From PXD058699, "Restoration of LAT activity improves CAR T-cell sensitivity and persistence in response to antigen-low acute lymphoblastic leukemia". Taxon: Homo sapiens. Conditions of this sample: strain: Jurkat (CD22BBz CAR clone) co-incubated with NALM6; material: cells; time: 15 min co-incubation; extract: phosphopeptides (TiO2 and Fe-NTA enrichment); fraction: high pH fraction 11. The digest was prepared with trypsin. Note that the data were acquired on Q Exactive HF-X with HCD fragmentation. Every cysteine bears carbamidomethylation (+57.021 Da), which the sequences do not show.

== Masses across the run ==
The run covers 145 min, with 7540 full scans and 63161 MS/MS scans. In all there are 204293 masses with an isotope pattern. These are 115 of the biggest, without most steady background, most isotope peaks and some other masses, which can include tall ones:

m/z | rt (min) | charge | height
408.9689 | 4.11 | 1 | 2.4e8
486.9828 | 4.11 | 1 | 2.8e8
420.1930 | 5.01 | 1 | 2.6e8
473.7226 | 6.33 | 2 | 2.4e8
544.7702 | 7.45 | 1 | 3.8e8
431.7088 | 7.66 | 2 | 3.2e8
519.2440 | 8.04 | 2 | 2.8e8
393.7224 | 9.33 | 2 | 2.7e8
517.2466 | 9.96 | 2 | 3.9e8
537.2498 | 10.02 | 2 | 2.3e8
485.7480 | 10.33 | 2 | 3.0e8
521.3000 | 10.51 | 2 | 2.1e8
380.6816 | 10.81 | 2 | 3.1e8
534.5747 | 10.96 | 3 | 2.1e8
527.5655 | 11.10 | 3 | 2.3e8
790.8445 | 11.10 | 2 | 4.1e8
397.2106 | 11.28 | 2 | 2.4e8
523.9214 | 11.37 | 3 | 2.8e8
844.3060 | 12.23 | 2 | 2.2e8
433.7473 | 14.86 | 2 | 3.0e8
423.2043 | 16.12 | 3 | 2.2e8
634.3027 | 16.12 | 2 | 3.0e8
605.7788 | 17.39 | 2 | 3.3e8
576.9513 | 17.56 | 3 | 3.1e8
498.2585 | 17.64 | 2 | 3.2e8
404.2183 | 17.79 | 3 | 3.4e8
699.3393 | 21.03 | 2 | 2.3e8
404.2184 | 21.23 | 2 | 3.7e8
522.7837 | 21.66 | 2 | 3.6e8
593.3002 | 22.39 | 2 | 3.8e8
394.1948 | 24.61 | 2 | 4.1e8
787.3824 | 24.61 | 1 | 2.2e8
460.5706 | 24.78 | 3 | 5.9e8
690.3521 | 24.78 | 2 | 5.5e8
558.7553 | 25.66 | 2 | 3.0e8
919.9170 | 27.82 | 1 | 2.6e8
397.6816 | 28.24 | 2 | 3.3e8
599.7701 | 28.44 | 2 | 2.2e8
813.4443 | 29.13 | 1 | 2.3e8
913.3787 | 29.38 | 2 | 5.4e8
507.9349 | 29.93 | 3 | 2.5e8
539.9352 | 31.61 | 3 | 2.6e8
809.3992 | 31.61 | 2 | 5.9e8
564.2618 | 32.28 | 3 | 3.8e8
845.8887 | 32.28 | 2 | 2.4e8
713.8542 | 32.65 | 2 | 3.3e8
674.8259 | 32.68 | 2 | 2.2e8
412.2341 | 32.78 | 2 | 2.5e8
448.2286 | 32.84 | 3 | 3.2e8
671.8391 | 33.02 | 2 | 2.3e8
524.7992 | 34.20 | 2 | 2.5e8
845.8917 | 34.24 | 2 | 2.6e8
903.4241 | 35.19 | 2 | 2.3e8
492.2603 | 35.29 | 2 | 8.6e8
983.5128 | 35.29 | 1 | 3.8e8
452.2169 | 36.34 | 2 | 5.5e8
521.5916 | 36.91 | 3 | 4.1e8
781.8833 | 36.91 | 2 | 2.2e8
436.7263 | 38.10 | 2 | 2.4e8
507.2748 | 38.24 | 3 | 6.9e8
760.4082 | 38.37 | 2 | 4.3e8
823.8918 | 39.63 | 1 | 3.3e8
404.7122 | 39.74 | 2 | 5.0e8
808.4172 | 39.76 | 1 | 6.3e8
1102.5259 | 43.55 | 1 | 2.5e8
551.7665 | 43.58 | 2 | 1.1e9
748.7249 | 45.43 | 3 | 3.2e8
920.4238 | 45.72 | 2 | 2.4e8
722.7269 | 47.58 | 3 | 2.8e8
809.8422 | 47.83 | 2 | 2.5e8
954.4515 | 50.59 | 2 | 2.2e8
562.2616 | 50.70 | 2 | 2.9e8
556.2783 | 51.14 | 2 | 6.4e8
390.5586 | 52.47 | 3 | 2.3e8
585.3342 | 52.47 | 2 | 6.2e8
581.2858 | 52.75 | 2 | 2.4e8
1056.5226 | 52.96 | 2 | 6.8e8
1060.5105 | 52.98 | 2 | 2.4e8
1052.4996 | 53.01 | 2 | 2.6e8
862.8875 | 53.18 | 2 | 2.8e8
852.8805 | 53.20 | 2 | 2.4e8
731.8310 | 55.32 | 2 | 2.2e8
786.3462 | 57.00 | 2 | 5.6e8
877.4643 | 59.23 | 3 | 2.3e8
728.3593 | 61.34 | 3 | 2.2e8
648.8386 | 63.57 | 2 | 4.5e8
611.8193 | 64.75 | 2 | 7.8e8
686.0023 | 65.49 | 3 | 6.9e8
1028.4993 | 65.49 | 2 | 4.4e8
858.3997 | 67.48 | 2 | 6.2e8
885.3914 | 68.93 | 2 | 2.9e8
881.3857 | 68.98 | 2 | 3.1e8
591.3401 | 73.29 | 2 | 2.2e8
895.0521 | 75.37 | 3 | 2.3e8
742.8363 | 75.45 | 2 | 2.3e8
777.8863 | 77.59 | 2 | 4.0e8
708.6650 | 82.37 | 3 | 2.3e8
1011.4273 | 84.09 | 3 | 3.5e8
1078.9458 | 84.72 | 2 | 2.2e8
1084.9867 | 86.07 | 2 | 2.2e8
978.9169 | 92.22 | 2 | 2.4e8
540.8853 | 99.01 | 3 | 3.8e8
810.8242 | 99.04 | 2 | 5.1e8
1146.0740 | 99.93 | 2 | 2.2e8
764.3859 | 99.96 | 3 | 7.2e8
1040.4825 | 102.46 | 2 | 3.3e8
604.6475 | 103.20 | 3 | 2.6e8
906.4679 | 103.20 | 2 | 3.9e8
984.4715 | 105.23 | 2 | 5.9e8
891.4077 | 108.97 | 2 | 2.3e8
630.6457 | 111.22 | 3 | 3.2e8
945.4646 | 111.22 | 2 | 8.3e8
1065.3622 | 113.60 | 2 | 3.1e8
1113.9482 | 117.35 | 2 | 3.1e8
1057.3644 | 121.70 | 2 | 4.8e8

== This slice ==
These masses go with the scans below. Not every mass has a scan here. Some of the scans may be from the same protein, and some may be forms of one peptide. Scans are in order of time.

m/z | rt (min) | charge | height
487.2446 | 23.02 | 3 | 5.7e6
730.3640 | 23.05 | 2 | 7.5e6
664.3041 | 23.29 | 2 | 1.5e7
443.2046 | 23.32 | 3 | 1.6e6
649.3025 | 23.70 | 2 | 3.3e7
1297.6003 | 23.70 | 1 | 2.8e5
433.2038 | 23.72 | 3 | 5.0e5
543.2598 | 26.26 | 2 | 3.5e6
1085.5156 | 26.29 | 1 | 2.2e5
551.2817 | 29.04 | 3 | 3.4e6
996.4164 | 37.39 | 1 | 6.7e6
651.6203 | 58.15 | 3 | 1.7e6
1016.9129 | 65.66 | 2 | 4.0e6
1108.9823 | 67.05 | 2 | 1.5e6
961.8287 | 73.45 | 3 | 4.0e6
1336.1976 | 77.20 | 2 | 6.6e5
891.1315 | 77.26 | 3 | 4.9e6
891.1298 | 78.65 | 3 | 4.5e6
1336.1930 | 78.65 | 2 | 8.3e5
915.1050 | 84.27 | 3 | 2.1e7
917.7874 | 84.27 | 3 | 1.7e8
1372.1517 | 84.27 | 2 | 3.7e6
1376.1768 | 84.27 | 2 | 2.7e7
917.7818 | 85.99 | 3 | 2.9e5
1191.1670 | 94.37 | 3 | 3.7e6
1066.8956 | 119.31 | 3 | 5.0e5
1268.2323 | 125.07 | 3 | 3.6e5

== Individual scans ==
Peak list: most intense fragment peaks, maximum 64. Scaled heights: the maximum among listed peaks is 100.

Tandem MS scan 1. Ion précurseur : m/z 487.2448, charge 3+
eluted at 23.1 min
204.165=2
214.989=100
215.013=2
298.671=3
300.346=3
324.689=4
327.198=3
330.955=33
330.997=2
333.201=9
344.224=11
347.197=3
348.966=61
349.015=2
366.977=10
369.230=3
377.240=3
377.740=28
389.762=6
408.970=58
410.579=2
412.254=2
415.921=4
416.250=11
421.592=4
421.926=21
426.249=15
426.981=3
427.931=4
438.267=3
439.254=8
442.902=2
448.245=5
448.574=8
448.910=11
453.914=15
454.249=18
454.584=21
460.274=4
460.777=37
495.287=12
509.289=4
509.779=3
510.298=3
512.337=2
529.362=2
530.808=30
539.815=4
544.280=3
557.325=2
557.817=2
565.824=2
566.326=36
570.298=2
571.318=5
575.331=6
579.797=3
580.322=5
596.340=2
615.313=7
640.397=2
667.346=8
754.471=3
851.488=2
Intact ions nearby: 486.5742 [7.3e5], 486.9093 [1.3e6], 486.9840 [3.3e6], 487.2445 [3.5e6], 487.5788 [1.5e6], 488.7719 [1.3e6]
Peak labels:
m/z 529.362: y4
m/z 754.471: y6
m/z 377.740: y6^2
m/z 204.165: b2
m/z 512.337: y4-NH3
m/z 640.397: y5-NH3
m/z 369.230: y6-NH3^2
m/z 412.254: y7-H3PO4^2
m/z 460.777: y8-H3PO4^2
m/z 544.280: y9-H3PO4^2
m/z 579.797: y10-H3PO4^2
m/z 615.313: y11-H3PO4^2
m/z 344.224: b4-H3PO4
m/z 454.584: p-H3PO4^3
Best hit: K[Label:2H(4)]AAS[Phospho]PS[Phospho]PQSVR[Label:13C(6)]R[Label:13C(6)]
Conf.: 0.99
Source protein: Serine/arginine repetitive matrix protein 1 (SRRM1, Q8IYB3)

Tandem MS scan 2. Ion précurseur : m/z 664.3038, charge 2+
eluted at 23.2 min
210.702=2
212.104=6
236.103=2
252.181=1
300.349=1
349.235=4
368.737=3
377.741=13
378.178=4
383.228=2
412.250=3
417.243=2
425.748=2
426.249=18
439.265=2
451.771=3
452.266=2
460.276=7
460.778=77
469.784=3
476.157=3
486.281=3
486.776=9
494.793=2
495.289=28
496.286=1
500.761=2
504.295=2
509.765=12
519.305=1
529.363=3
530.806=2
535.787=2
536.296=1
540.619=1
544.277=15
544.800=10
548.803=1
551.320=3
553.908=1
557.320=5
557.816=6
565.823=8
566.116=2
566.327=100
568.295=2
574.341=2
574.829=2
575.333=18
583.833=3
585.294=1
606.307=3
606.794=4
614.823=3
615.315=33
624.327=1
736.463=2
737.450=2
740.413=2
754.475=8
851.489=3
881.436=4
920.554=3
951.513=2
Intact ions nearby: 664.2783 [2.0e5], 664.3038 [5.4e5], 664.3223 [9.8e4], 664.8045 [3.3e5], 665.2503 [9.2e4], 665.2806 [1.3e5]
Against scan 1, this peptide measures about 132.12 Da lighter. The peaks in common include that scan's y4, y6 and y6^2.
Peak labels:
m/z 529.363: y4
m/z 754.475: y6
m/z 377.741: y6^2
m/z 509.765: y8^2
m/z 736.463: y6-H2O
m/z 737.450: y6-NH3
m/z 368.737: y6-H2O^2
m/z 412.250: y7-H3PO4^2
m/z 920.554: y8-H3PO4
m/z 460.778: y8-H3PO4^2
m/z 500.761: y8-H2O^2
m/z 544.277: y9-H3PO4^2
m/z 212.104: b3-H3PO4
m/z 476.157: b5-H3PO4
m/z 615.315: p-H3PO4^2
m/z 574.341: PQSVR[Label:13C(6)] internal
Best hit: AAS[Phospho]PS[Phospho]PQSVR[Label:13C(6)]R[Label:13C(6)]
Conf.: 0.99
Source protein: Serine/arginine repetitive matrix protein 1 (SRRM1, Q8IYB3)

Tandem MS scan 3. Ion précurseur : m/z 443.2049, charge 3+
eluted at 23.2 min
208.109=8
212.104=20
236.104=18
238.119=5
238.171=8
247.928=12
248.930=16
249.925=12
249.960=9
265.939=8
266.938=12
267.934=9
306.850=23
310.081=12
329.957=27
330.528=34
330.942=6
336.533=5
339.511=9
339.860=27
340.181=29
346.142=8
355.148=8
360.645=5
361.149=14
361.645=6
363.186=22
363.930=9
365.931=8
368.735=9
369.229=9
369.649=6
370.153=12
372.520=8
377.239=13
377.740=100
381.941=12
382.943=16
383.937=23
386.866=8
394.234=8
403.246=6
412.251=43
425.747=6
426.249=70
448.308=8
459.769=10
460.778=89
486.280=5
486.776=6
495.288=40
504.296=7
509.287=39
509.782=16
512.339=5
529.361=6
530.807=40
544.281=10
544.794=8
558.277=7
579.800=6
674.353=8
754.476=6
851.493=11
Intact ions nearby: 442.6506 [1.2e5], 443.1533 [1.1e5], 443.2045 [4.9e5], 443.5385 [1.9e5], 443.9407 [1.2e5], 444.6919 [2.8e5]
The same neutral mass as scan 2, at another charge and at about the same time. Recurring here: that scan's y4, y6 and y6^2.
Peak labels:
m/z 529.361: y4
m/z 754.476: y6
m/z 377.740: y6^2
m/z 340.181: y8^3
m/z 310.081: b3
m/z 512.339: y4-NH3
m/z 368.735: y6-H2O^2
m/z 369.229: y6-NH3^2
m/z 412.251: y7-H3PO4^2
m/z 460.778: y8-H3PO4^2
m/z 544.281: y9-H3PO4^2
m/z 579.800: y10-H3PO4^2
m/z 212.104: b3-H3PO4
Best hit: AAS[Phospho]PS[Phospho]PQSVR[Label:13C(6)]R[Label:13C(6)]
Conf.: 0.99
Source protein: Serine/arginine repetitive matrix protein 1 (SRRM1, Q8IYB3)

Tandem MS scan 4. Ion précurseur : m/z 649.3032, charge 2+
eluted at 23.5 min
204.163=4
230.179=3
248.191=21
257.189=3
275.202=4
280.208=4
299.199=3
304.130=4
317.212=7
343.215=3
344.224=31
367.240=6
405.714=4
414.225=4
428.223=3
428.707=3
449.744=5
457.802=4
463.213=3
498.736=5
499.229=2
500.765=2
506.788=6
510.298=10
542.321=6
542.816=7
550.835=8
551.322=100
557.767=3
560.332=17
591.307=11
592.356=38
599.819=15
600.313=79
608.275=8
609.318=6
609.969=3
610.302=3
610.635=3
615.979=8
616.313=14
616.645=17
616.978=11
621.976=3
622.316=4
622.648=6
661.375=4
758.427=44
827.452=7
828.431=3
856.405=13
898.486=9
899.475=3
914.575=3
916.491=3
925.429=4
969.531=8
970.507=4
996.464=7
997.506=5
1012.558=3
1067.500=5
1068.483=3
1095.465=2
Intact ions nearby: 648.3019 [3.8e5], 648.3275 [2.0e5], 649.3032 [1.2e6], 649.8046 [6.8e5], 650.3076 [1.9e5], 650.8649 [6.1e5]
Against scan 1, this peptide measures about 162.12 Da lighter. Shared peaks include scan 1's b2. Moved by the same mass: scan 1's y4 to 367.240 (y3 here), y6 to 592.356 (y5 here).
Peak labels:
m/z 280.208: y2
m/z 367.240: y3
m/z 592.356: y5
m/z 856.405: y7
m/z 428.707: y7^2
m/z 204.163: b2
m/z 275.202: b3
m/z 661.375: y6-H3PO4
m/z 758.427: y7-H3PO4
m/z 925.429: y8-H3PO4
m/z 463.213: y8-H3PO4^2
m/z 996.464: y9-H3PO4
m/z 498.736: y9-H3PO4^2
m/z 1067.500: y10-H3PO4
m/z 257.189: b3-H2O
m/z 344.224: b4-H3PO4
m/z 608.275: b6-H3PO4
m/z 600.313: p-H3PO4^2
Best hit: K[Label:2H(4)]AAS[Phospho]PS[Phospho]PQSVR[Label:13C(6)]
Conf.: 0.99
Source protein: Serine/arginine repetitive matrix protein 1 (SRRM1, Q8IYB3)

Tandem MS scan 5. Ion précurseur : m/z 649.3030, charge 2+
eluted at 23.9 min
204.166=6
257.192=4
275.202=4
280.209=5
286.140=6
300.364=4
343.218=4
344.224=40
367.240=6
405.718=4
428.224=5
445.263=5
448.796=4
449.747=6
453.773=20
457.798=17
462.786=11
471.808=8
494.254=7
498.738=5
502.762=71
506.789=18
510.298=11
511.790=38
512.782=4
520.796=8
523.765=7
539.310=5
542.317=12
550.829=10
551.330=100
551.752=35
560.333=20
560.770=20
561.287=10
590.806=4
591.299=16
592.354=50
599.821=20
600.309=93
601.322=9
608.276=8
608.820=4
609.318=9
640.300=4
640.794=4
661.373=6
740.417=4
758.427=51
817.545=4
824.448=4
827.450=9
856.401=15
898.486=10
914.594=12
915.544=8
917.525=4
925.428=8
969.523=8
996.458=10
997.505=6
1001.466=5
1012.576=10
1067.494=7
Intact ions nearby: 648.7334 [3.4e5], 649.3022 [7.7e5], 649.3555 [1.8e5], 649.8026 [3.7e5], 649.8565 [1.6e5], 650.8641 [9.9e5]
Same precursor as scan 4 and at about the same time. Recurring here: scan 4's b2, b3, y2, y3, y5 and y7.
Peak labels:
m/z 280.209: y2
m/z 367.240: y3
m/z 592.354: y5
m/z 856.401: y7
m/z 204.166: b2
m/z 275.202: b3
m/z 661.373: y6-H3PO4
m/z 758.427: y7-H3PO4
m/z 925.428: y8-H3PO4
m/z 996.458: y9-H3PO4
m/z 498.738: y9-H3PO4^2
m/z 1067.494: y10-H3PO4
m/z 257.192: b3-H2O
m/z 344.224: b4-H3PO4
m/z 608.276: b6-H3PO4
m/z 600.309: p-H3PO4^2
m/z 640.300: p-H2O^2
m/z 640.794: p-NH3^2
Best hit: K[Label:2H(4)]AAS[Phospho]PS[Phospho]PQSVR[Label:13C(6)]
Conf.: 0.99
Source protein: Serine/arginine repetitive matrix protein 1 (SRRM1, Q8IYB3)

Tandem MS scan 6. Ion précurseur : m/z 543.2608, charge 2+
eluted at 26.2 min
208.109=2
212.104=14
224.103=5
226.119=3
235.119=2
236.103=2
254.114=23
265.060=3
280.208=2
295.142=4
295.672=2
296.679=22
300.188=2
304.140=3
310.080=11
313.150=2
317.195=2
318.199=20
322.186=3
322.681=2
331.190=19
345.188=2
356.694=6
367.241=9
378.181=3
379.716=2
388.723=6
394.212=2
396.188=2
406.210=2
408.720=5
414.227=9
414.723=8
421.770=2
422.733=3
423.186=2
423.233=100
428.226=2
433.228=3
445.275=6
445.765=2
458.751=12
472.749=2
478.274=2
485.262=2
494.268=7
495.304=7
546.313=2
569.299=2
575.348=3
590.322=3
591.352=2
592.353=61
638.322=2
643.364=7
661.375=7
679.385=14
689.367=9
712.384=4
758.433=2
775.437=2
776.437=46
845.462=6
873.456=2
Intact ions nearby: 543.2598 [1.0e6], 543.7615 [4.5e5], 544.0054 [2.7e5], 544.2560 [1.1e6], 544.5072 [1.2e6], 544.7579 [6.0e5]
Compared with scan 5, this peptide measures about 212.08 Da lighter. Shared peaks include scan 5's y2, y3 and y5.
Peak labels:
m/z 280.208: y2
m/z 367.241: y3
m/z 495.304: y4
m/z 592.353: y5
m/z 296.679: y5^2
m/z 679.385: y6
m/z 776.437: y7
m/z 388.723: y7^2
m/z 310.080: b3
m/z 478.274: y4-NH3
m/z 661.375: y6-H2O
m/z 331.190: y6-H2O^2
m/z 758.433: y7-H2O
m/z 379.716: y7-H2O^2
m/z 845.462: y8-H3PO4
m/z 423.233: y8-H3PO4^2
m/z 458.751: y9-H3PO4^2
m/z 212.104: b3-H3PO4
m/z 396.188: b5-H3PO4
m/z 494.268: p-H3PO4^2
m/z 226.119: PQ internal
m/z 265.060: S[Phospho]P internal
m/z 295.142: SPQ-H2O internal
m/z 313.150: SPQ internal
Best hit: AAS[Phospho]PSPQSVR[Label:13C(6)]
Conf.: 0.99
Source protein: Serine/arginine repetitive matrix protein 1 (SRRM1, Q8IYB3)

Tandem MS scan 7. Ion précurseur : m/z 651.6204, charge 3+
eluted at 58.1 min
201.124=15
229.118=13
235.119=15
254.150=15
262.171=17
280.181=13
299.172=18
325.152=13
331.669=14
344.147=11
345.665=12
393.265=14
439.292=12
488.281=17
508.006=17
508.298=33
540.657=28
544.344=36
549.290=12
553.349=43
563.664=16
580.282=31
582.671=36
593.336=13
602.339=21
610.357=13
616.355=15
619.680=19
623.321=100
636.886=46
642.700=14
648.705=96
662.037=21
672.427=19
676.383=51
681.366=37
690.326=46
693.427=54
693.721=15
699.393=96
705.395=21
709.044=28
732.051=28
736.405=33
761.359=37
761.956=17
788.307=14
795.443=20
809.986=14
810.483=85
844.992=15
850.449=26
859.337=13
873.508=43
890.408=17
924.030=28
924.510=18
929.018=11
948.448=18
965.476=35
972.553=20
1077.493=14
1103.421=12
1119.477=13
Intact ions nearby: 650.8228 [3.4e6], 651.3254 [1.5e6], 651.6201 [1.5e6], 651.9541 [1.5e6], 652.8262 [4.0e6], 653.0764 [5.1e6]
Peak labels:
m/z 280.181: y2
m/z 393.265: y3
m/z 508.298: y4
m/z 623.321: y5
m/z 736.405: y6
m/z 850.449: y7
m/z 965.476: y8
m/z 262.171: b2
m/z 788.307: b6
m/z 859.337: b7
m/z 1103.421: b9
m/z 948.448: y8-NH3
m/z 1077.493: y9-NH3
m/z 690.326: b6-H3PO4
m/z 345.665: b6-H3PO4^2
m/z 761.359: b7-H3PO4
m/z 890.408: b8-H3PO4
m/z 1119.477: b10-H3PO4
m/z 344.147: LDD internal
Best hit: K[Label:2H(4)]ET[Phospho]ESEAEDNLDDLEK[Label:2H(4)]
Conf.: 0.55
Next best: K[Label:2H(4)]ETES[Phospho]EAEDNLDDLEK[Label:2H(4)] - 0.40
Localization is not certain.
Source protein: Serine/arginine repetitive matrix protein 1 (SRRM1, Q8IYB3)

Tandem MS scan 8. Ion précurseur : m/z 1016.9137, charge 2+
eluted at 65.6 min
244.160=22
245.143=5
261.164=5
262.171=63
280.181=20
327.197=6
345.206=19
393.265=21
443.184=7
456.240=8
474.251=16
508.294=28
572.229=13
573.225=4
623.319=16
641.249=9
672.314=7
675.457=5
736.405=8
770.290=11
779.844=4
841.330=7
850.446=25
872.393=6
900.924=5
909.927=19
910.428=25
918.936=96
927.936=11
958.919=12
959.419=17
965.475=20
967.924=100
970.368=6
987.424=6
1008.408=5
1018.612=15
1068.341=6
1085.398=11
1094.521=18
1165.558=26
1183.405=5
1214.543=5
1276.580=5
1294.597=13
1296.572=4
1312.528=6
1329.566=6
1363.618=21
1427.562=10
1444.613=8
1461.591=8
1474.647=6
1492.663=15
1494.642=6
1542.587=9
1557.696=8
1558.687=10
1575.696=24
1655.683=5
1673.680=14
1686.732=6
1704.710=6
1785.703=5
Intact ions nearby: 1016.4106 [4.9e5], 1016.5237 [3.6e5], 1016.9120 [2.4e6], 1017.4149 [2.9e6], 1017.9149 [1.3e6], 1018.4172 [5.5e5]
Peak labels:
m/z 280.181: y2
m/z 393.265: y3
m/z 508.294: y4
m/z 623.319: y5
m/z 736.405: y6
m/z 850.446: y7
m/z 965.475: y8
m/z 1094.521: y9
m/z 1165.558: y10
m/z 1294.597: y11
m/z 1461.591: y12
m/z 262.171: b2
m/z 443.184: b3
m/z 572.229: b4
m/z 1068.341: b8
m/z 1276.580: y11-H2O
m/z 1363.618: y12-H3PO4
m/z 1492.663: y13-H3PO4
m/z 1673.680: y14-H3PO4
m/z 244.160: b2-H2O
m/z 245.143: b2-NH3
m/z 345.206: b3-H3PO4
m/z 474.251: b4-H3PO4
m/z 641.249: b5-H3PO4
m/z 770.290: b6-H3PO4
m/z 841.330: b7-H3PO4
m/z 970.368: b8-H3PO4
m/z 1085.398: b9-H3PO4
m/z 1312.528: b11-H3PO4
m/z 1427.562: b12-H3PO4
m/z 1542.587: b13-H3PO4
m/z 1655.683: b14-H3PO4
m/z 967.924: p-H3PO4^2
m/z 1008.408: p-NH3^2
Best hit: K[Label:2H(4)]ET[Phospho]ES[Phospho]EAEDNLDDLEK[Label:2H(4)]
Conf.: 0.99
Source protein: Serine/arginine repetitive matrix protein 1 (SRRM1, Q8IYB3)

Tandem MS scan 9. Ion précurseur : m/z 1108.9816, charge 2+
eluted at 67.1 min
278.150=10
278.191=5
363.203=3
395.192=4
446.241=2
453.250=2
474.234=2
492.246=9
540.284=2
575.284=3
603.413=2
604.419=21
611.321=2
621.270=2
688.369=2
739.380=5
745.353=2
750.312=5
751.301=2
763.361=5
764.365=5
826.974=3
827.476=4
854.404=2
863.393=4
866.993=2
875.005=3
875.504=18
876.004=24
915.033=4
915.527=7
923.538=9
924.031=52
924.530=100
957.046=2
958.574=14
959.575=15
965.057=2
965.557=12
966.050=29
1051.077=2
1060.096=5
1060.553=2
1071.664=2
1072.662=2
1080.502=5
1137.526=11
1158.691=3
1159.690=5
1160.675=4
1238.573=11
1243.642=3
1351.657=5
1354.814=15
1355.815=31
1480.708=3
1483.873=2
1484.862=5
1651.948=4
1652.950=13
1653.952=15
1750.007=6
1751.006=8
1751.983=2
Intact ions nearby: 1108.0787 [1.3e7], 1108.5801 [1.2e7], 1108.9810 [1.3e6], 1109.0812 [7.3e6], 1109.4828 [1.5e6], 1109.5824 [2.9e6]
Peak labels:
m/z 453.250: y5
m/z 540.284: y6
m/z 611.321: y7
m/z 739.380: y9
m/z 854.404: y10
m/z 1080.502: y12
m/z 1137.526: y13
m/z 1238.573: y14
m/z 1351.657: y15
m/z 1480.708: y16
m/z 395.192: b4-H3PO4
m/z 492.246: b5-H3PO4
Best hit: EPVS[Phospho]PM[Oxidation]ELTGPEDGAASSGAGR[Label:13C(6)]
Conf.: 0.90
Source protein: Lysine-specific demethylase 4B (KDM4B, O94953)

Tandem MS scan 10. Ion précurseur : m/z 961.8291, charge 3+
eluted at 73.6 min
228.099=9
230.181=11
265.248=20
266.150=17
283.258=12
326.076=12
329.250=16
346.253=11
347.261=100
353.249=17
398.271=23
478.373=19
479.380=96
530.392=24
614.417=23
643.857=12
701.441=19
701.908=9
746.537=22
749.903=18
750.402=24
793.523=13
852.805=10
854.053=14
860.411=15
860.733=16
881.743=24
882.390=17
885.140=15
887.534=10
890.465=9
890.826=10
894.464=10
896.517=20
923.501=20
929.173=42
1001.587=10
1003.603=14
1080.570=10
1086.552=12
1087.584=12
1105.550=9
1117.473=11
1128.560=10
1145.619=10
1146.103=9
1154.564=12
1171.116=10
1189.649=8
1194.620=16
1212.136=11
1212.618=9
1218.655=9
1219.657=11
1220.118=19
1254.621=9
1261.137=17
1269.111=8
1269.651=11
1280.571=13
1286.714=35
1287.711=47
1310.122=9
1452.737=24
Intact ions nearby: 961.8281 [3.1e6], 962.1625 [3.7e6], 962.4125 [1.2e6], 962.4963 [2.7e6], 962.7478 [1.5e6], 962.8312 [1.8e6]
Peak labels:
m/z 283.258: y2
m/z 479.380: y4
m/z 746.537: y7
m/z 749.903: y13^2
m/z 230.181: b2
m/z 398.271: b4
m/z 1003.603: b10
m/z 265.248: y2-H2O
m/z 896.517: y8-NH3
m/z 1146.103: y21-H3PO4^2
m/z 1194.620: y22-H3PO4^2
m/z 1287.711: b13-H3PO4
m/z 929.173: p-H3PO4^3
m/z 266.150: PPA internal
m/z 329.250: PVK[Label:2H(4)] internal
m/z 750.402: y13^2 13C
Best hit: K[Label:2H(4)]PPAPPSPVQSQS[Phospho]PSTNWS[Phospho]PAVPVK[Label:2H(4)]K[Label:2H(4)]
Conf.: 0.40
Next best: K[Label:2H(4)]PPAPPSPVQSQS[Phospho]PS[Phospho]TNWSPAVPVK[Label:2H(4)]K[Label:2H(4)] - 0.15; K[Label:2H(4)]PPAPPSPVQS[Phospho]QSPSTNWS[Phospho]PAVPVK[Label:2H(4)]K[Label:2H(4)] - 0.10; K[Label:2H(4)]PPAPPS[Phospho]PVQSQSPSTNWS[Phospho]PAVPVK[Label:2H(4)]K[Label:2H(4)] - 0.10; something else - 0.25
Localization is not certain.
Source protein: Serine/arginine repetitive matrix protein 1 (SRRM1, Q8IYB3), if the peptide is right

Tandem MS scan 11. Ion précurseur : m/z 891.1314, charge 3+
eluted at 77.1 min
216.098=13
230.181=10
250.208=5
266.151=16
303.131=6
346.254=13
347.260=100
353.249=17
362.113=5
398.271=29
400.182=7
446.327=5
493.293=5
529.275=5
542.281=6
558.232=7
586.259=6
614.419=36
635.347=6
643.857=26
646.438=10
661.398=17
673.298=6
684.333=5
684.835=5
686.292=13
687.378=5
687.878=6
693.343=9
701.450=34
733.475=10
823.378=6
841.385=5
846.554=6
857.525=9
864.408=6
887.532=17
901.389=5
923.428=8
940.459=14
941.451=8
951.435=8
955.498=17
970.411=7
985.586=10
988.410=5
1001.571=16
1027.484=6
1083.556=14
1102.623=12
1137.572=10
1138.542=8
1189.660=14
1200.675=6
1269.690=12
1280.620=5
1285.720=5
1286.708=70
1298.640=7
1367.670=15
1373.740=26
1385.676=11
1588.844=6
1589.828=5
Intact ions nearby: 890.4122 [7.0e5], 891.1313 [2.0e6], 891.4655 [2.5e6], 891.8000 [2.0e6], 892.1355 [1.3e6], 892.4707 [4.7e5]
Peak labels:
m/z 250.208: y2
m/z 347.260: y3
m/z 446.327: y4
m/z 614.419: y6
m/z 701.450: y7
m/z 887.532: y8
m/z 1001.571: y9
m/z 1102.623: y10
m/z 1189.660: y11
m/z 1286.708: y12
m/z 643.857: y12^2
m/z 1373.740: y13
m/z 687.378: y13^2
m/z 1588.844: y15
m/z 230.181: b2
m/z 398.271: b4
m/z 955.498: b9
m/z 1083.556: b10
m/z 542.281: b10^2
m/z 1298.640: b12
m/z 1385.676: b13
m/z 693.343: b13^2
m/z 1269.690: y12-NH3
m/z 635.347: y12-NH3^2
m/z 661.398: b7-H3PO4
m/z 857.525: b9-H3PO4
m/z 985.586: b10-H3PO4
m/z 493.293: b10-H3PO4^2
m/z 1200.675: b12-H3PO4
m/z 1367.670: b13-H2O
m/z 684.333: b13-H2O^2
m/z 684.835: b13-NH3^2
m/z 216.098: QS internal
m/z 266.151: PPA internal
m/z 303.131: SQS internal
m/z 362.113: PPS[Phospho] internal
m/z 400.182: SQSP internal
m/z 558.232: PPS[Phospho]PV internal
m/z 673.298: PSTNWS internal
m/z 686.292: PPS[Phospho]PVQ internal
m/z 687.878: y13^2 13C
Best hit: K[Label:2H(4)]PPAPPS[Phospho]PVQSQSPSTNWSPAVPVK[Label:2H(4)]
Conf.: 0.99
Source protein: Serine/arginine repetitive matrix protein 1 (SRRM1, Q8IYB3)

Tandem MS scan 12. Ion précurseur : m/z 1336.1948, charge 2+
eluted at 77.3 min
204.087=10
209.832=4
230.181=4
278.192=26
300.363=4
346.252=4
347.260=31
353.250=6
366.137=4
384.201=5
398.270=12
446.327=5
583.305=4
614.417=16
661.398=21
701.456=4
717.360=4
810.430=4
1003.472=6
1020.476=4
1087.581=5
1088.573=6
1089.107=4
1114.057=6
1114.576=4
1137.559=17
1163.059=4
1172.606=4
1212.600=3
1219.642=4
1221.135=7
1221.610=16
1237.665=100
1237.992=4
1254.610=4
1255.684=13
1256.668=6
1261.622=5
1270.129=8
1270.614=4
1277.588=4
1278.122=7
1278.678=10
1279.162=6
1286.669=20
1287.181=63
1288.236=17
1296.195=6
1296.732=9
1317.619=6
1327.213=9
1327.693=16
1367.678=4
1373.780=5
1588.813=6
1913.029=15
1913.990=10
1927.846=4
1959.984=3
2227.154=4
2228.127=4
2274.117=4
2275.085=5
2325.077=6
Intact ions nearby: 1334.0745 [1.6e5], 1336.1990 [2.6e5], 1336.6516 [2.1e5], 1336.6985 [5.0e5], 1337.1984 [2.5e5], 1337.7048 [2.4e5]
Same neutral mass as scan 11, in a different charge state and at about the same time. The peaks in common include scan 11's b2, b4, y3, y4, y6, y7 and y15.
Peak labels:
m/z 347.260: y3
m/z 446.327: y4
m/z 614.417: y6
m/z 701.456: y7
m/z 1588.813: y15
m/z 1913.029: y18
m/z 2274.117: y21
m/z 1137.559: y21^2
m/z 1221.610: y23^2
m/z 1270.129: y24^2
m/z 230.181: b2
m/z 398.270: b4
m/z 1163.059: b22^2
m/z 1088.573: y21-H3PO4^2
m/z 1212.600: y23-H2O^2
m/z 1221.135: y24-H3PO4^2
m/z 1261.622: y24-NH3^2
m/z 661.398: b7-H3PO4
m/z 1367.678: b13-H2O
m/z 1959.984: b19-H3PO4
m/z 1020.476: b19-H2O^2
m/z 2227.154: b22-H3PO4
m/z 1327.693: p-NH3^2
Best hit: K[Label:2H(4)]PPAPPS[Phospho]PVQSQSPSTNWSPAVPVK[Label:2H(4)]
Conf.: 0.85
Next best: something else - 0.15
Source protein: Serine/arginine repetitive matrix protein 1 (SRRM1, Q8IYB3)

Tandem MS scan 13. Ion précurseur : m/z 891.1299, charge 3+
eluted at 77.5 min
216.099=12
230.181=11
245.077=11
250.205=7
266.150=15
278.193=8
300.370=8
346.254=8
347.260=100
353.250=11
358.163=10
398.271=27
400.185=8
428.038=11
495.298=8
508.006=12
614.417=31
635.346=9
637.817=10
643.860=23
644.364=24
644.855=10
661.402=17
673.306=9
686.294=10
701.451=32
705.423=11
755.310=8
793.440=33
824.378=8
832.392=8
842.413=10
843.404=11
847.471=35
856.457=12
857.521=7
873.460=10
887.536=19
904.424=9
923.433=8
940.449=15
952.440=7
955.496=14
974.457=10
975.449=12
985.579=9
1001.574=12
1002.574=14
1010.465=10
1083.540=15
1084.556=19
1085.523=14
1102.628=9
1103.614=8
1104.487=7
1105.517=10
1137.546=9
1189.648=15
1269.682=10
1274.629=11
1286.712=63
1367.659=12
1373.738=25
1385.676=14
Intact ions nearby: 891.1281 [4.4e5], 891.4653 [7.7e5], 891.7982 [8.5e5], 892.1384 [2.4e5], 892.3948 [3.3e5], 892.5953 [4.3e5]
The same precursor as scan 11 and at about the same time. Shared peaks include that scan's y7, y8, y9, y10, y11, y12, y12^2 and y13.
Peak labels:
m/z 250.205: y2
m/z 347.260: y3
m/z 614.417: y6
m/z 701.451: y7
m/z 887.536: y8
m/z 1001.574: y9
m/z 1102.628: y10
m/z 1189.648: y11
m/z 1286.712: y12
m/z 643.860: y12^2
m/z 1373.738: y13
m/z 1137.546: y21^2
m/z 230.181: b2
m/z 398.271: b4
m/z 955.496: b9
m/z 1083.540: b10
m/z 1385.676: b13
m/z 1269.682: y12-NH3
m/z 635.346: y12-NH3^2
m/z 661.402: b7-H3PO4
m/z 857.521: b9-H3PO4
m/z 985.579: b10-H3PO4
m/z 1367.659: b13-H2O
m/z 644.364: b13-H3PO4^2
m/z 216.099: QS internal
m/z 266.150: PPA internal
m/z 400.185: SQSP internal
m/z 686.294: PPS[Phospho]PVQ internal
m/z 1002.574: y9 13C
Best hit: K[Label:2H(4)]PPAPPS[Phospho]PVQSQSPSTNWSPAVPVK[Label:2H(4)]
Conf.: 0.99
Source protein: Serine/arginine repetitive matrix protein 1 (SRRM1, Q8IYB3)

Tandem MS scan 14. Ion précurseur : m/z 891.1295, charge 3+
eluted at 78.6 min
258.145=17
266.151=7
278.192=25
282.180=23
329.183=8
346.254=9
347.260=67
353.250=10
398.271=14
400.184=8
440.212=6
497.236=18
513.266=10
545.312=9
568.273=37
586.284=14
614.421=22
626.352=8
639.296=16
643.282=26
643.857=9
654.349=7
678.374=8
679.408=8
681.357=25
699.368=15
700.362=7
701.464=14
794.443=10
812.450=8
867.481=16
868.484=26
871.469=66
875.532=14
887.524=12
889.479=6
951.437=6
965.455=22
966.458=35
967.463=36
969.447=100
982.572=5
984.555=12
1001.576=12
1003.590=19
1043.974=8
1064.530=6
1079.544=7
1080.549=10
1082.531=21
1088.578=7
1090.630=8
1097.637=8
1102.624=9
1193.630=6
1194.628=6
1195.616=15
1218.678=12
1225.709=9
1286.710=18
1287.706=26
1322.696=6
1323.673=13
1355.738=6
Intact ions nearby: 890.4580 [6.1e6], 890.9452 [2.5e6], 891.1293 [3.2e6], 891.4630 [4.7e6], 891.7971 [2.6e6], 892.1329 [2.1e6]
Same precursor as scan 13. A modification may sit on another residue here, which would move the fragments between the two sites. The peaks in common include that scan's b4, y3, y6, y8, y9, y10, y12 and y12^2.
Peak labels:
m/z 347.260: y3
m/z 614.421: y6
m/z 887.524: y8
m/z 1001.576: y9
m/z 1102.624: y10
m/z 1286.710: y12
m/z 643.857: y12^2
m/z 398.271: b4
m/z 679.408: b7
m/z 875.532: b9
m/z 1003.590: b10
m/z 1090.630: b11
m/z 1218.678: b12
m/z 984.555: y9-NH3
m/z 1355.738: y13-H3PO4
m/z 678.374: y13-H3PO4^2
m/z 1088.578: y21-H3PO4^2
m/z 1287.706: b13-H3PO4
m/z 266.151: PPA internal
m/z 400.184: PSTN internal
Best hit: K[Label:2H(4)]PPAPPSPVQSQS[Phospho]PSTNWSPAVPVK[Label:2H(4)]
Conf.: 0.98
Source protein: Serine/arginine repetitive matrix protein 1 (SRRM1, Q8IYB3)

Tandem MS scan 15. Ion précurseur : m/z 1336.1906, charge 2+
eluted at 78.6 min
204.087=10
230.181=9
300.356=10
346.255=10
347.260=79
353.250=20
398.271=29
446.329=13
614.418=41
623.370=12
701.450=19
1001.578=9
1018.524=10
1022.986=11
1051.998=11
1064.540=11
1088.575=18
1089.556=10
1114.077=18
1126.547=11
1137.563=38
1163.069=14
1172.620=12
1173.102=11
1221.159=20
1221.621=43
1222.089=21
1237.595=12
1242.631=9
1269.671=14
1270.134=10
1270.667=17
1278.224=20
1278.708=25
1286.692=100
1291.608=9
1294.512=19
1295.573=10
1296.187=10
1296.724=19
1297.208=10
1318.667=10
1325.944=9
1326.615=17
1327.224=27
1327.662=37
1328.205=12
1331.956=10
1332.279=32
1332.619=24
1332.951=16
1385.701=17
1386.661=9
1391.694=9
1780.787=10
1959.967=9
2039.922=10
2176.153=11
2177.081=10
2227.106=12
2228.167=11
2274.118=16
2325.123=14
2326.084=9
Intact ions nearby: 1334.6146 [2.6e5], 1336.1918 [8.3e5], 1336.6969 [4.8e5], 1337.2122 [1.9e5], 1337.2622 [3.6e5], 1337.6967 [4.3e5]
Peak labels:
m/z 347.260: y3
m/z 446.329: y4
m/z 614.418: y6
m/z 701.450: y7
m/z 1001.578: y9
m/z 1286.692: y12
m/z 2177.081: y20
m/z 2274.118: y21
m/z 1137.563: y21^2
m/z 1221.621: y23^2
m/z 1270.134: y24^2
m/z 230.181: b2
m/z 398.271: b4
m/z 2325.123: b22
m/z 1163.069: b22^2
m/z 1172.620: y11-NH3
m/z 1269.671: y12-NH3
m/z 2176.153: y21-H3PO4
m/z 1088.575: y21-H3PO4^2
m/z 1221.159: y24-H3PO4^2
m/z 1959.967: b19-H3PO4
m/z 1064.540: b21-H3PO4^2
m/z 1114.077: b22-H3PO4^2
m/z 1270.667: y12-NH3 13C
Best hit: K[Label:2H(4)]PPAPPS[Phospho]PVQSQSPSTNWSPAVPVK[Label:2H(4)]
Conf.: 0.35
Next best: K[Label:2H(4)]PPAPPSPVQSQS[Phospho]PSTNWSPAVPVK[Label:2H(4)] - 0.30; K[Label:2H(4)]PPAPPSPVQS[Phospho]QSPSTNWSPAVPVK[Label:2H(4)] - 0.20
Localization is not certain.
Source protein: Serine/arginine repetitive matrix protein 1 (SRRM1, Q8IYB3)

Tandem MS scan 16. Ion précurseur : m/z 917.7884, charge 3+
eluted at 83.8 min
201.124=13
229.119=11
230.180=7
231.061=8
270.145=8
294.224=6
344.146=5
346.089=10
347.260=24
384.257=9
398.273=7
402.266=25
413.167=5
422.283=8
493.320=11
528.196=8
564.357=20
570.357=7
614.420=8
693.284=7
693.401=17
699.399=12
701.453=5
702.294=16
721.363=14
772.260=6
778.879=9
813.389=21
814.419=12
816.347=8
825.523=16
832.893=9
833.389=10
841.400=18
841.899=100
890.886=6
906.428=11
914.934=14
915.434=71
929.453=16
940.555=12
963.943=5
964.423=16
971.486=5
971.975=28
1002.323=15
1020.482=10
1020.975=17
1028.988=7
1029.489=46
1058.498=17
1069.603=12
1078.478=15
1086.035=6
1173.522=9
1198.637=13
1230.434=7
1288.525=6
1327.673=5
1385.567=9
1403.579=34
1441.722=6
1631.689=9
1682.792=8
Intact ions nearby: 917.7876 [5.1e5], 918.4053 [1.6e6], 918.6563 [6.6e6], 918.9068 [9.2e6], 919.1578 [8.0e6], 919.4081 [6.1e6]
Peak labels:
m/z 347.260: y3
m/z 614.420: y6
m/z 701.453: y7
m/z 841.400: y23^3
m/z 230.180: b2
m/z 398.273: b4
m/z 1020.482: b19-H3PO4^2
m/z 1020.975: b19-H3PO4^2 13C
Best hit: K[Label:2H(4)]PPAPPS[Phospho]PVQSQS[Phospho]PSTNWSPAVPVK[Label:2H(4)]
Conf.: 0.20
Next best: K[Label:2H(4)]PPAPPSPVQSQS[Phospho]PS[Phospho]TNWSPAVPVK[Label:2H(4)] - 0.05; something else - 0.75
Localization is not certain.
Source protein: Serine/arginine repetitive matrix protein 1 (SRRM1, Q8IYB3), if the peptide is right

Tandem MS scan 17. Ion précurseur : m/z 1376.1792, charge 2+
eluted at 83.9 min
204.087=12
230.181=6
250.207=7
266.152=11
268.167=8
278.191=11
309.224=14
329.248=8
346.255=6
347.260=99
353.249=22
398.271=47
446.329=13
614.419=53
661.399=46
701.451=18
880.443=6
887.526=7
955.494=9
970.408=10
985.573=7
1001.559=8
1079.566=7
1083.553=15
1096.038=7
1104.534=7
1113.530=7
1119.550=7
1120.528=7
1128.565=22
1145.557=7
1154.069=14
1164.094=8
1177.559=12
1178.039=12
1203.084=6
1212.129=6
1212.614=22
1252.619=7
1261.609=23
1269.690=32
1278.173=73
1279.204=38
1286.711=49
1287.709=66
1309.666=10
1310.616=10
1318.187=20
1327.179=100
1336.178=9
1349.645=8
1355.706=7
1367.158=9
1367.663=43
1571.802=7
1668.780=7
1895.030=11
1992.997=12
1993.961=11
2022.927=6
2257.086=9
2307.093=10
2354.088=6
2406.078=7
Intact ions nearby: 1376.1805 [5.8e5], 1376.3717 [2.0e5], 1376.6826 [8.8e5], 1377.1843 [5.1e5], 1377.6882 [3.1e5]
Relative to scan 12, the neutral mass is about 79.97 Da heavier. Shared peaks include that scan's b2, b4, y3, y4, y6 and y7. Moved by the same mass, divided by the ion's charge: scan 12's y15 to 1668.780, y18 to 1992.997, y21 to 2354.088, y21^2 to 1177.559, y23^2 to 1261.609.
Peak labels:
m/z 250.207: y2
m/z 347.260: y3
m/z 446.329: y4
m/z 614.419: y6
m/z 701.451: y7
m/z 887.526: y8
m/z 1286.711: y12
m/z 1668.780: y15
m/z 1992.997: y18
m/z 2354.088: y21
m/z 1177.559: y21^2
m/z 1261.609: y23^2
m/z 230.181: b2
m/z 398.271: b4
m/z 955.494: b9
m/z 1083.553: b10
m/z 329.248: y3-H2O
m/z 1269.690: y12-NH3
m/z 1128.565: y21-H3PO4^2
m/z 1212.614: y23-H3PO4^2
m/z 309.224: b3-H2O
m/z 661.399: b7-H3PO4
m/z 985.573: b10-H3PO4
m/z 1104.534: b21-H3PO4^2
m/z 2307.093: b22-H3PO4
m/z 1154.069: b22-H3PO4^2
m/z 1327.179: p-H3PO4^2
m/z 1367.158: p-H2O^2
m/z 1367.663: p-NH3^2
m/z 266.152: PPA internal
m/z 268.167: PAV internal
m/z 1287.709: y12 13C
Best hit: K[Label:2H(4)]PPAPPS[Phospho]PVQSQS[Phospho]PSTNWSPAVPVK[Label:2H(4)]
Conf.: 0.75
Next best: K[Label:2H(4)]PPAPPS[Phospho]PVQS[Phospho]QSPSTNWSPAVPVK[Label:2H(4)] - 0.25
Localization is not certain.
Source protein: Serine/arginine repetitive matrix protein 1 (SRRM1, Q8IYB3)

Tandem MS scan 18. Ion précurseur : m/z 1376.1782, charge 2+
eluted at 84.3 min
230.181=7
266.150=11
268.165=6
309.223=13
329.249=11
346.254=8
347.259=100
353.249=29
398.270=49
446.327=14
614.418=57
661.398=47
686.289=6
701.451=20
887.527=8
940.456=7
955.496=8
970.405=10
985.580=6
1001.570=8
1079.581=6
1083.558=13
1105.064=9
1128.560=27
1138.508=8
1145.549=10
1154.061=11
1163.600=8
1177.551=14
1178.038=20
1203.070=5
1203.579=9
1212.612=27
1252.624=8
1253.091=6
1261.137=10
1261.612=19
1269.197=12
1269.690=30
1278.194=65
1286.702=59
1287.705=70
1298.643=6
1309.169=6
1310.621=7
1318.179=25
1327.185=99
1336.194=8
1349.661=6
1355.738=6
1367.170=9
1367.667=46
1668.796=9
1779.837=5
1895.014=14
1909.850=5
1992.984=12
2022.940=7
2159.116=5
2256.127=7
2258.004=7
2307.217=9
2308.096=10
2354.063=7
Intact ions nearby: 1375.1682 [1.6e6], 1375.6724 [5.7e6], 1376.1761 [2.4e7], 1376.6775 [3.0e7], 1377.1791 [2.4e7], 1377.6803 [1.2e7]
Relative to scan 12, the neutral mass is about 79.97 Da heavier. Shared peaks include scan 12's b2, b4, y3, y4, y6 and y7. Shifted by that mass, divided by the ion's charge: that scan's y15 to 1668.796, y18 to 1992.984, y21 to 2354.063, y21^2 to 1177.551.
Peak labels:
m/z 347.259: y3
m/z 446.327: y4
m/z 614.418: y6
m/z 701.451: y7
m/z 887.527: y8
m/z 1001.570: y9
m/z 1286.702: y12
m/z 1668.796: y15
m/z 1992.984: y18
m/z 2354.063: y21
m/z 1177.551: y21^2
m/z 230.181: b2
m/z 398.270: b4
m/z 955.496: b9
m/z 1083.558: b10
m/z 1298.643: b12
m/z 329.249: y3-H2O
m/z 1269.690: y12-NH3
m/z 1355.738: y13-H3PO4
m/z 1779.837: y16-NH3
m/z 1895.014: y18-H3PO4
m/z 2256.127: y21-H3PO4
m/z 1128.560: y21-H3PO4^2
m/z 1212.612: y23-H3PO4^2
m/z 1253.091: y23-NH3^2
m/z 1261.137: y24-H3PO4^2
m/z 309.223: b3-H2O
m/z 661.398: b7-H3PO4
m/z 985.580: b10-H3PO4
m/z 1154.061: b22-H3PO4^2
m/z 1327.185: p-H3PO4^2
m/z 1367.170: p-H2O^2
m/z 1367.667: p-NH3^2
m/z 266.150: PPA internal
m/z 268.165: PAV internal
m/z 686.289: PPS[Phospho]PVQ internal
m/z 1287.705: y12 13C
Best hit: K[Label:2H(4)]PPAPPS[Phospho]PVQSQS[Phospho]PSTNWSPAVPVK[Label:2H(4)]
Conf.: 0.98
Source protein: Serine/arginine repetitive matrix protein 1 (SRRM1, Q8IYB3)

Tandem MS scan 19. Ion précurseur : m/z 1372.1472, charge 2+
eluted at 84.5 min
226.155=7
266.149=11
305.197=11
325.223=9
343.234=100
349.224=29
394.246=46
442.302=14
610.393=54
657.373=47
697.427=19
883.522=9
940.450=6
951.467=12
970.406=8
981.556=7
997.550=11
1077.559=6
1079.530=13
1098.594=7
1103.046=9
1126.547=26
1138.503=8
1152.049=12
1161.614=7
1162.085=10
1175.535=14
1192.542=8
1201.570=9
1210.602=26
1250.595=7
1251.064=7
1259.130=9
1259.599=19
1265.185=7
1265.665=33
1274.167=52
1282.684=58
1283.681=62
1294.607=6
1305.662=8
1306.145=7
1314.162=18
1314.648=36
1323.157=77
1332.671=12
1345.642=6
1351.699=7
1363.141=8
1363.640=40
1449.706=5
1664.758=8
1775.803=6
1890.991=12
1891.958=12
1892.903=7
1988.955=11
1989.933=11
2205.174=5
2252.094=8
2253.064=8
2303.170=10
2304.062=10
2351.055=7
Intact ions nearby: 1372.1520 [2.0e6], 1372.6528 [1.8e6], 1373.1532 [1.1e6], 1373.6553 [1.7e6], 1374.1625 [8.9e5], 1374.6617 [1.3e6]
Peak labels:
m/z 343.234: y3
m/z 442.302: y4
m/z 610.393: y6
m/z 697.427: y7
m/z 997.550: y9
m/z 1098.594: y10
m/z 1282.684: y12
m/z 1664.758: y15
m/z 1988.955: y18
m/z 1175.535: y21^2
m/z 226.155: b2
m/z 394.246: b4
m/z 951.467: b9
m/z 1079.530: b10
m/z 1294.607: b12
m/z 325.223: y3-H2O
m/z 1265.665: y12-NH3
m/z 1351.699: y13-H3PO4
m/z 1775.803: y16-NH3
m/z 1890.991: y18-H3PO4
m/z 2252.094: y21-H3PO4
m/z 1126.547: y21-H3PO4^2
m/z 1210.602: y23-H3PO4^2
m/z 1251.064: y23-NH3^2
m/z 1259.130: y24-H3PO4^2
m/z 305.197: b3-H2O
m/z 657.373: b7-H3PO4
m/z 981.556: b10-H3PO4
m/z 1152.049: b22-H3PO4^2
m/z 1323.157: p-H3PO4^2
m/z 1363.141: p-H2O^2
m/z 1363.640: p-NH3^2
m/z 266.149: PPA internal
m/z 1283.681: y12 13C
Best hit: KPPAPPS[Phospho]PVQSQS[Phospho]PSTNWSPAVPVK
Conf.: 0.95
Source protein: Serine/arginine repetitive matrix protein 1 (SRRM1, Q8IYB3)

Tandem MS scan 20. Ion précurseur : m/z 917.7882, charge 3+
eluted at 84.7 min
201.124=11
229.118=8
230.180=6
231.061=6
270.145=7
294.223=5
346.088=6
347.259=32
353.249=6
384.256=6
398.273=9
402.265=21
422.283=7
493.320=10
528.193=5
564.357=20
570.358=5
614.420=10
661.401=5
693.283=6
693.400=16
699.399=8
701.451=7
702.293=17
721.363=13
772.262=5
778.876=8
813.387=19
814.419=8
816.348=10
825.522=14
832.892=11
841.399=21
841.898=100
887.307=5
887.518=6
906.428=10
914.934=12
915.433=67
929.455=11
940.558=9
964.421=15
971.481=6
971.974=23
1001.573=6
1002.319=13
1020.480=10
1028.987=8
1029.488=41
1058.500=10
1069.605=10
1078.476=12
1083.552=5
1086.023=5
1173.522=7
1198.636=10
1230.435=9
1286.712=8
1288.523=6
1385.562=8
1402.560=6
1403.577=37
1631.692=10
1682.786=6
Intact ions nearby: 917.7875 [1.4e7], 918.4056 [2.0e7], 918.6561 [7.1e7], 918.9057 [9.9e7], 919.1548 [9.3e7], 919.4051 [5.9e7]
The same neutral mass as scan 18, in a different charge state and at about the same time. Shared peaks include scan 18's b4, b10, y3, y6, y7, y8, y9 and y12.
Peak labels:
m/z 347.259: y3
m/z 614.420: y6
m/z 701.451: y7
m/z 887.518: y8
m/z 1001.573: y9
m/z 1286.712: y12
m/z 841.399: y23^3
m/z 230.180: b2
m/z 398.273: b4
m/z 1083.552: b10
m/z 661.401: b7-H3PO4
m/z 1020.480: b19-H3PO4^2
Best hit: K[Label:2H(4)]PPAPPS[Phospho]PVQSQS[Phospho]PSTNWSPAVPVK[Label:2H(4)]
Conf.: 0.75
Next best: K[Label:2H(4)]PPAPPS[Phospho]PVQS[Phospho]QSPSTNWSPAVPVK[Label:2H(4)] - 0.10; something else - 0.15
Localization is not certain.
Source protein: Serine/arginine repetitive matrix protein 1 (SRRM1, Q8IYB3)

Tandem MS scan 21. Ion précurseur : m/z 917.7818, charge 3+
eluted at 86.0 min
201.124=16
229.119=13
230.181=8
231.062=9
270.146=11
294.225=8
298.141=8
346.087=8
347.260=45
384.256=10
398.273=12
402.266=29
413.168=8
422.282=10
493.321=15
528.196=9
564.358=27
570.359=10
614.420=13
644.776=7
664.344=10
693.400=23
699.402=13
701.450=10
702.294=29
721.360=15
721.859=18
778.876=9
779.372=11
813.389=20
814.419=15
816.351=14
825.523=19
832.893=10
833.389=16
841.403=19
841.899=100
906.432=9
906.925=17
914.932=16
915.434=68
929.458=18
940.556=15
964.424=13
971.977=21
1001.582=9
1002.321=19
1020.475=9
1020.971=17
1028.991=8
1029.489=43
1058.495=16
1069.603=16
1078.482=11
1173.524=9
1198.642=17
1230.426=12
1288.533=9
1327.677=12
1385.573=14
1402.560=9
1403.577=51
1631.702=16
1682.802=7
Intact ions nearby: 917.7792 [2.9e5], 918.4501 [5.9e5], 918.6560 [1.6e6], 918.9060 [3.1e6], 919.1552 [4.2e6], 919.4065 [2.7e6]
Peak labels:
m/z 347.260: y3
m/z 614.420: y6
m/z 701.450: y7
m/z 1001.582: y9
m/z 841.403: y23^3
m/z 230.181: b2
m/z 398.273: b4
m/z 1631.702: b15-H2O
m/z 1020.475: b19-H3PO4^2
m/z 1020.971: b19-H3PO4^2 13C
Best hit: K[Label:2H(4)]PPAPPS[Phospho]PVQSQS[Phospho]PSTNWSPAVPVK[Label:2H(4)]
Conf.: 0.25
Next best: K[Label:2H(4)]PPAPPSPVQSQS[Phospho]PS[Phospho]TNWSPAVPVK[Label:2H(4)] - 0.05; something else - 0.70
Localization is not certain.
Source protein: Serine/arginine repetitive matrix protein 1 (SRRM1, Q8IYB3), if the peptide is right

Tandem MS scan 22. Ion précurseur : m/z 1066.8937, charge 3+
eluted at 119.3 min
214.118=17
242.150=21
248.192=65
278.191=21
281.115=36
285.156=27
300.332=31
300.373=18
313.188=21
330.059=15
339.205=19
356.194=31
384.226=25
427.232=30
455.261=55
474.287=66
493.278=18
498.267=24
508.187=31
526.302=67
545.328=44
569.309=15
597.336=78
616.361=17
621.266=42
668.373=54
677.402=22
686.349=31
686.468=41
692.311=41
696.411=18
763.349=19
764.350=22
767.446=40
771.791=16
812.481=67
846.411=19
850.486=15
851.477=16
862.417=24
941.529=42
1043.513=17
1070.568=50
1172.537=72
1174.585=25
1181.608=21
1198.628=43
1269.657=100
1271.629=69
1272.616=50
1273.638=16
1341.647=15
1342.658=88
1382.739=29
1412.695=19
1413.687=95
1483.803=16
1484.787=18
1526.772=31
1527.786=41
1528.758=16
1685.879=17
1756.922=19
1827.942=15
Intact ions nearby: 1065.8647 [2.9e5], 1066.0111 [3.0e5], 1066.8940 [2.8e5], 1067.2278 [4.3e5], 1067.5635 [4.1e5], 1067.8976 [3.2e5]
Peak labels:
m/z 248.192: y2
m/z 474.287: y4
m/z 545.328: y5
m/z 616.361: y6
m/z 812.481: y8
m/z 941.529: y9
m/z 1070.568: y10
m/z 1198.628: y11
m/z 1269.657: y12
m/z 1382.739: y13
m/z 1483.803: y14
m/z 1685.879: y16
m/z 1756.922: y17
m/z 1827.942: y18
m/z 242.150: b3
m/z 313.188: b4
m/z 384.226: b5
m/z 455.261: b6
m/z 526.302: b7
m/z 597.336: b8
m/z 668.373: b9
m/z 767.446: b10
m/z 1181.608: y11-NH3
m/z 850.486: b11-H3PO4
m/z 214.118: AAA internal
m/z 285.156: AAAA internal
m/z 339.205: PVAA internal
Best hit: AVAAAAAAAVT[Phospho]PAAIAAATTTLAQEEPVAAPEPK[Label:2H(4)]
Conf.: 0.98
Source protein: Serine/arginine repetitive matrix protein 1 (SRRM1, Q8IYB3)

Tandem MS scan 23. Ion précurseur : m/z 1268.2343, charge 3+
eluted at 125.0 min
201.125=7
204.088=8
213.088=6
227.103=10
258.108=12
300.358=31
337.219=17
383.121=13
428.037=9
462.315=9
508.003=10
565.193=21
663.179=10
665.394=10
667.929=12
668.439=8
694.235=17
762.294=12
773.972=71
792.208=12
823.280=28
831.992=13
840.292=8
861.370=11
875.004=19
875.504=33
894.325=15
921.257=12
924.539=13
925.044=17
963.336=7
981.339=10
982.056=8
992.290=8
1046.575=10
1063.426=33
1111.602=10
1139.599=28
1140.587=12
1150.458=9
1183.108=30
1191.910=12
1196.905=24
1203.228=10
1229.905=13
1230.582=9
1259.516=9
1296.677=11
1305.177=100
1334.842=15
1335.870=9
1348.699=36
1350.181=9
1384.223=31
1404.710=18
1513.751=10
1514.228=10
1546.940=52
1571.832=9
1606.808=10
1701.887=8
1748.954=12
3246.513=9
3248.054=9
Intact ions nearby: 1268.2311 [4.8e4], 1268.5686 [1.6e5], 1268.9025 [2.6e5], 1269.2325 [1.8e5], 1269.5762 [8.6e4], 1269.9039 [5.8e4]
Peak labels:
m/z 337.219: y2
m/z 665.394: y5
m/z 1334.842: y11
m/z 667.929: y11^2
m/z 1546.940: y13
m/z 773.972: y13^2
m/z 875.004: y15^2
m/z 924.539: y16^2
m/z 982.056: y17^2
m/z 1046.575: y18^2
m/z 1139.599: y20^2
m/z 1183.108: y21^2
m/z 1305.177: y23^2
m/z 1348.699: y24^2
m/z 1384.223: y25^2
m/z 258.108: b2
m/z 1296.677: y23-NH3^2
m/z 201.125: LS internal
m/z 213.088: DP internal
m/z 875.504: y15^2 13C
m/z 925.044: y16^2 13C
Best hit: QEAS[Phospho]S[Phospho]DEEASPFSGEEDVSDPDALR[Label:13C(6)]PLLSLQWK[Label:2H(4)]
Conf.: 0.90
Source protein: Lysine-specific demethylase 4B (KDM4B, O94953)

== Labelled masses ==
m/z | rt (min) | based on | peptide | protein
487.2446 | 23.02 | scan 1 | K[Label:2H(4)]AAS[Phospho]PS[Phospho]PQSVR[Label:13C(6)]R[Label:13C(6)] | SRRM1
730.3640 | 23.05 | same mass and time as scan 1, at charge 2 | K[Label:2H(4)]AAS[Phospho]PS[Phospho]PQSVR[Label:13C(6)]R[Label:13C(6)] | SRRM1
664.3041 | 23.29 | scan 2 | AAS[Phospho]PS[Phospho]PQSVR[Label:13C(6)]R[Label:13C(6)] | SRRM1
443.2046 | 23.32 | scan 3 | AAS[Phospho]PS[Phospho]PQSVR[Label:13C(6)]R[Label:13C(6)] | SRRM1
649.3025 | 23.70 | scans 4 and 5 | K[Label:2H(4)]AAS[Phospho]PS[Phospho]PQSVR[Label:13C(6)] | SRRM1
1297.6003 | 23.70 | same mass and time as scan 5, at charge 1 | K[Label:2H(4)]AAS[Phospho]PS[Phospho]PQSVR[Label:13C(6)] | SRRM1
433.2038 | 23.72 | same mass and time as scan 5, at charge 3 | K[Label:2H(4)]AAS[Phospho]PS[Phospho]PQSVR[Label:13C(6)] | SRRM1
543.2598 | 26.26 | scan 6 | AAS[Phospho]PSPQSVR[Label:13C(6)] | SRRM1
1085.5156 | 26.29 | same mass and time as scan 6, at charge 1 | AAS[Phospho]PSPQSVR[Label:13C(6)] | SRRM1
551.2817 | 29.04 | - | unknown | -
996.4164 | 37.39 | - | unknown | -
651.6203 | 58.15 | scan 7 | K[Label:2H(4)]ET[Phospho]ESEAEDNLDDLEK[Label:2H(4)] (site uncertain) | SRRM1
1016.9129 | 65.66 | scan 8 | K[Label:2H(4)]ET[Phospho]ES[Phospho]EAEDNLDDLEK[Label:2H(4)] | SRRM1
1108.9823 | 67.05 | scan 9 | EPVS[Phospho]PM[Oxidation]ELTGPEDGAASSGAGR[Label:13C(6)] | KDM4B
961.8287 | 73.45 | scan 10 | K[Label:2H(4)]PPAPPSPVQSQS[Phospho]PSTNWS[Phospho]PAVPVK[Label:2H(4)]K[Label:2H(4)] (only a guess) | SRRM1, if the peptide is right
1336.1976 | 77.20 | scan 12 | K[Label:2H(4)]PPAPPS[Phospho]PVQSQSPSTNWSPAVPVK[Label:2H(4)] | SRRM1
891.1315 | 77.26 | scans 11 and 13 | K[Label:2H(4)]PPAPPS[Phospho]PVQSQSPSTNWSPAVPVK[Label:2H(4)] | SRRM1
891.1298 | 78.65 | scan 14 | K[Label:2H(4)]PPAPPSPVQSQS[Phospho]PSTNWSPAVPVK[Label:2H(4)] | SRRM1
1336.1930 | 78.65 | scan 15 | K[Label:2H(4)]PPAPPS[Phospho]PVQSQSPSTNWSPAVPVK[Label:2H(4)] (site uncertain) | SRRM1
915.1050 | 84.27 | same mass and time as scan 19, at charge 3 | KPPAPPS[Phospho]PVQSQS[Phospho]PSTNWSPAVPVK | SRRM1
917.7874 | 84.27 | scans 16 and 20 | K[Label:2H(4)]PPAPPS[Phospho]PVQSQS[Phospho]PSTNWSPAVPVK[Label:2H(4)] (site uncertain) | SRRM1
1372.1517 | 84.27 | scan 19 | KPPAPPS[Phospho]PVQSQS[Phospho]PSTNWSPAVPVK | SRRM1
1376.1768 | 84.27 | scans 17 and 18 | K[Label:2H(4)]PPAPPS[Phospho]PVQSQS[Phospho]PSTNWSPAVPVK[Label:2H(4)] | SRRM1
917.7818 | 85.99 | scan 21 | K[Label:2H(4)]PPAPPS[Phospho]PVQSQS[Phospho]PSTNWSPAVPVK[Label:2H(4)] (only a guess) | SRRM1, if the peptide is right
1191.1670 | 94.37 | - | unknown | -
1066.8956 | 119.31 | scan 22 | AVAAAAAAAVT[Phospho]PAAIAAATTTLAQEEPVAAPEPK[Label:2H(4)] | SRRM1
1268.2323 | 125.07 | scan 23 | QEAS[Phospho]S[Phospho]DEEASPFSGEEDVSDPDALR[Label:13C(6)]PLLSLQWK[Label:2H(4)] | KDM4B

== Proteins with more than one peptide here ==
- Scans 1, 2, 3, 4, 5, 6, 7, 8, 11, 12, 13, 14, 15, 17, 18, 19, 20 and 22: 7 peptides of Serine/arginine repetitive matrix protein 1 (SRRM1, Q8IYB3). These scans cover residues 735-746, 763-787 and 836-885 of its 904 residues. Scans 10, 16 and 21 may belong here too.
- Scans 9 and 23: 2 peptides of Lysine-specific demethylase 4B (KDM4B, O94953). These scans cover residues 563-584 and 629-661 of its 1096 residues.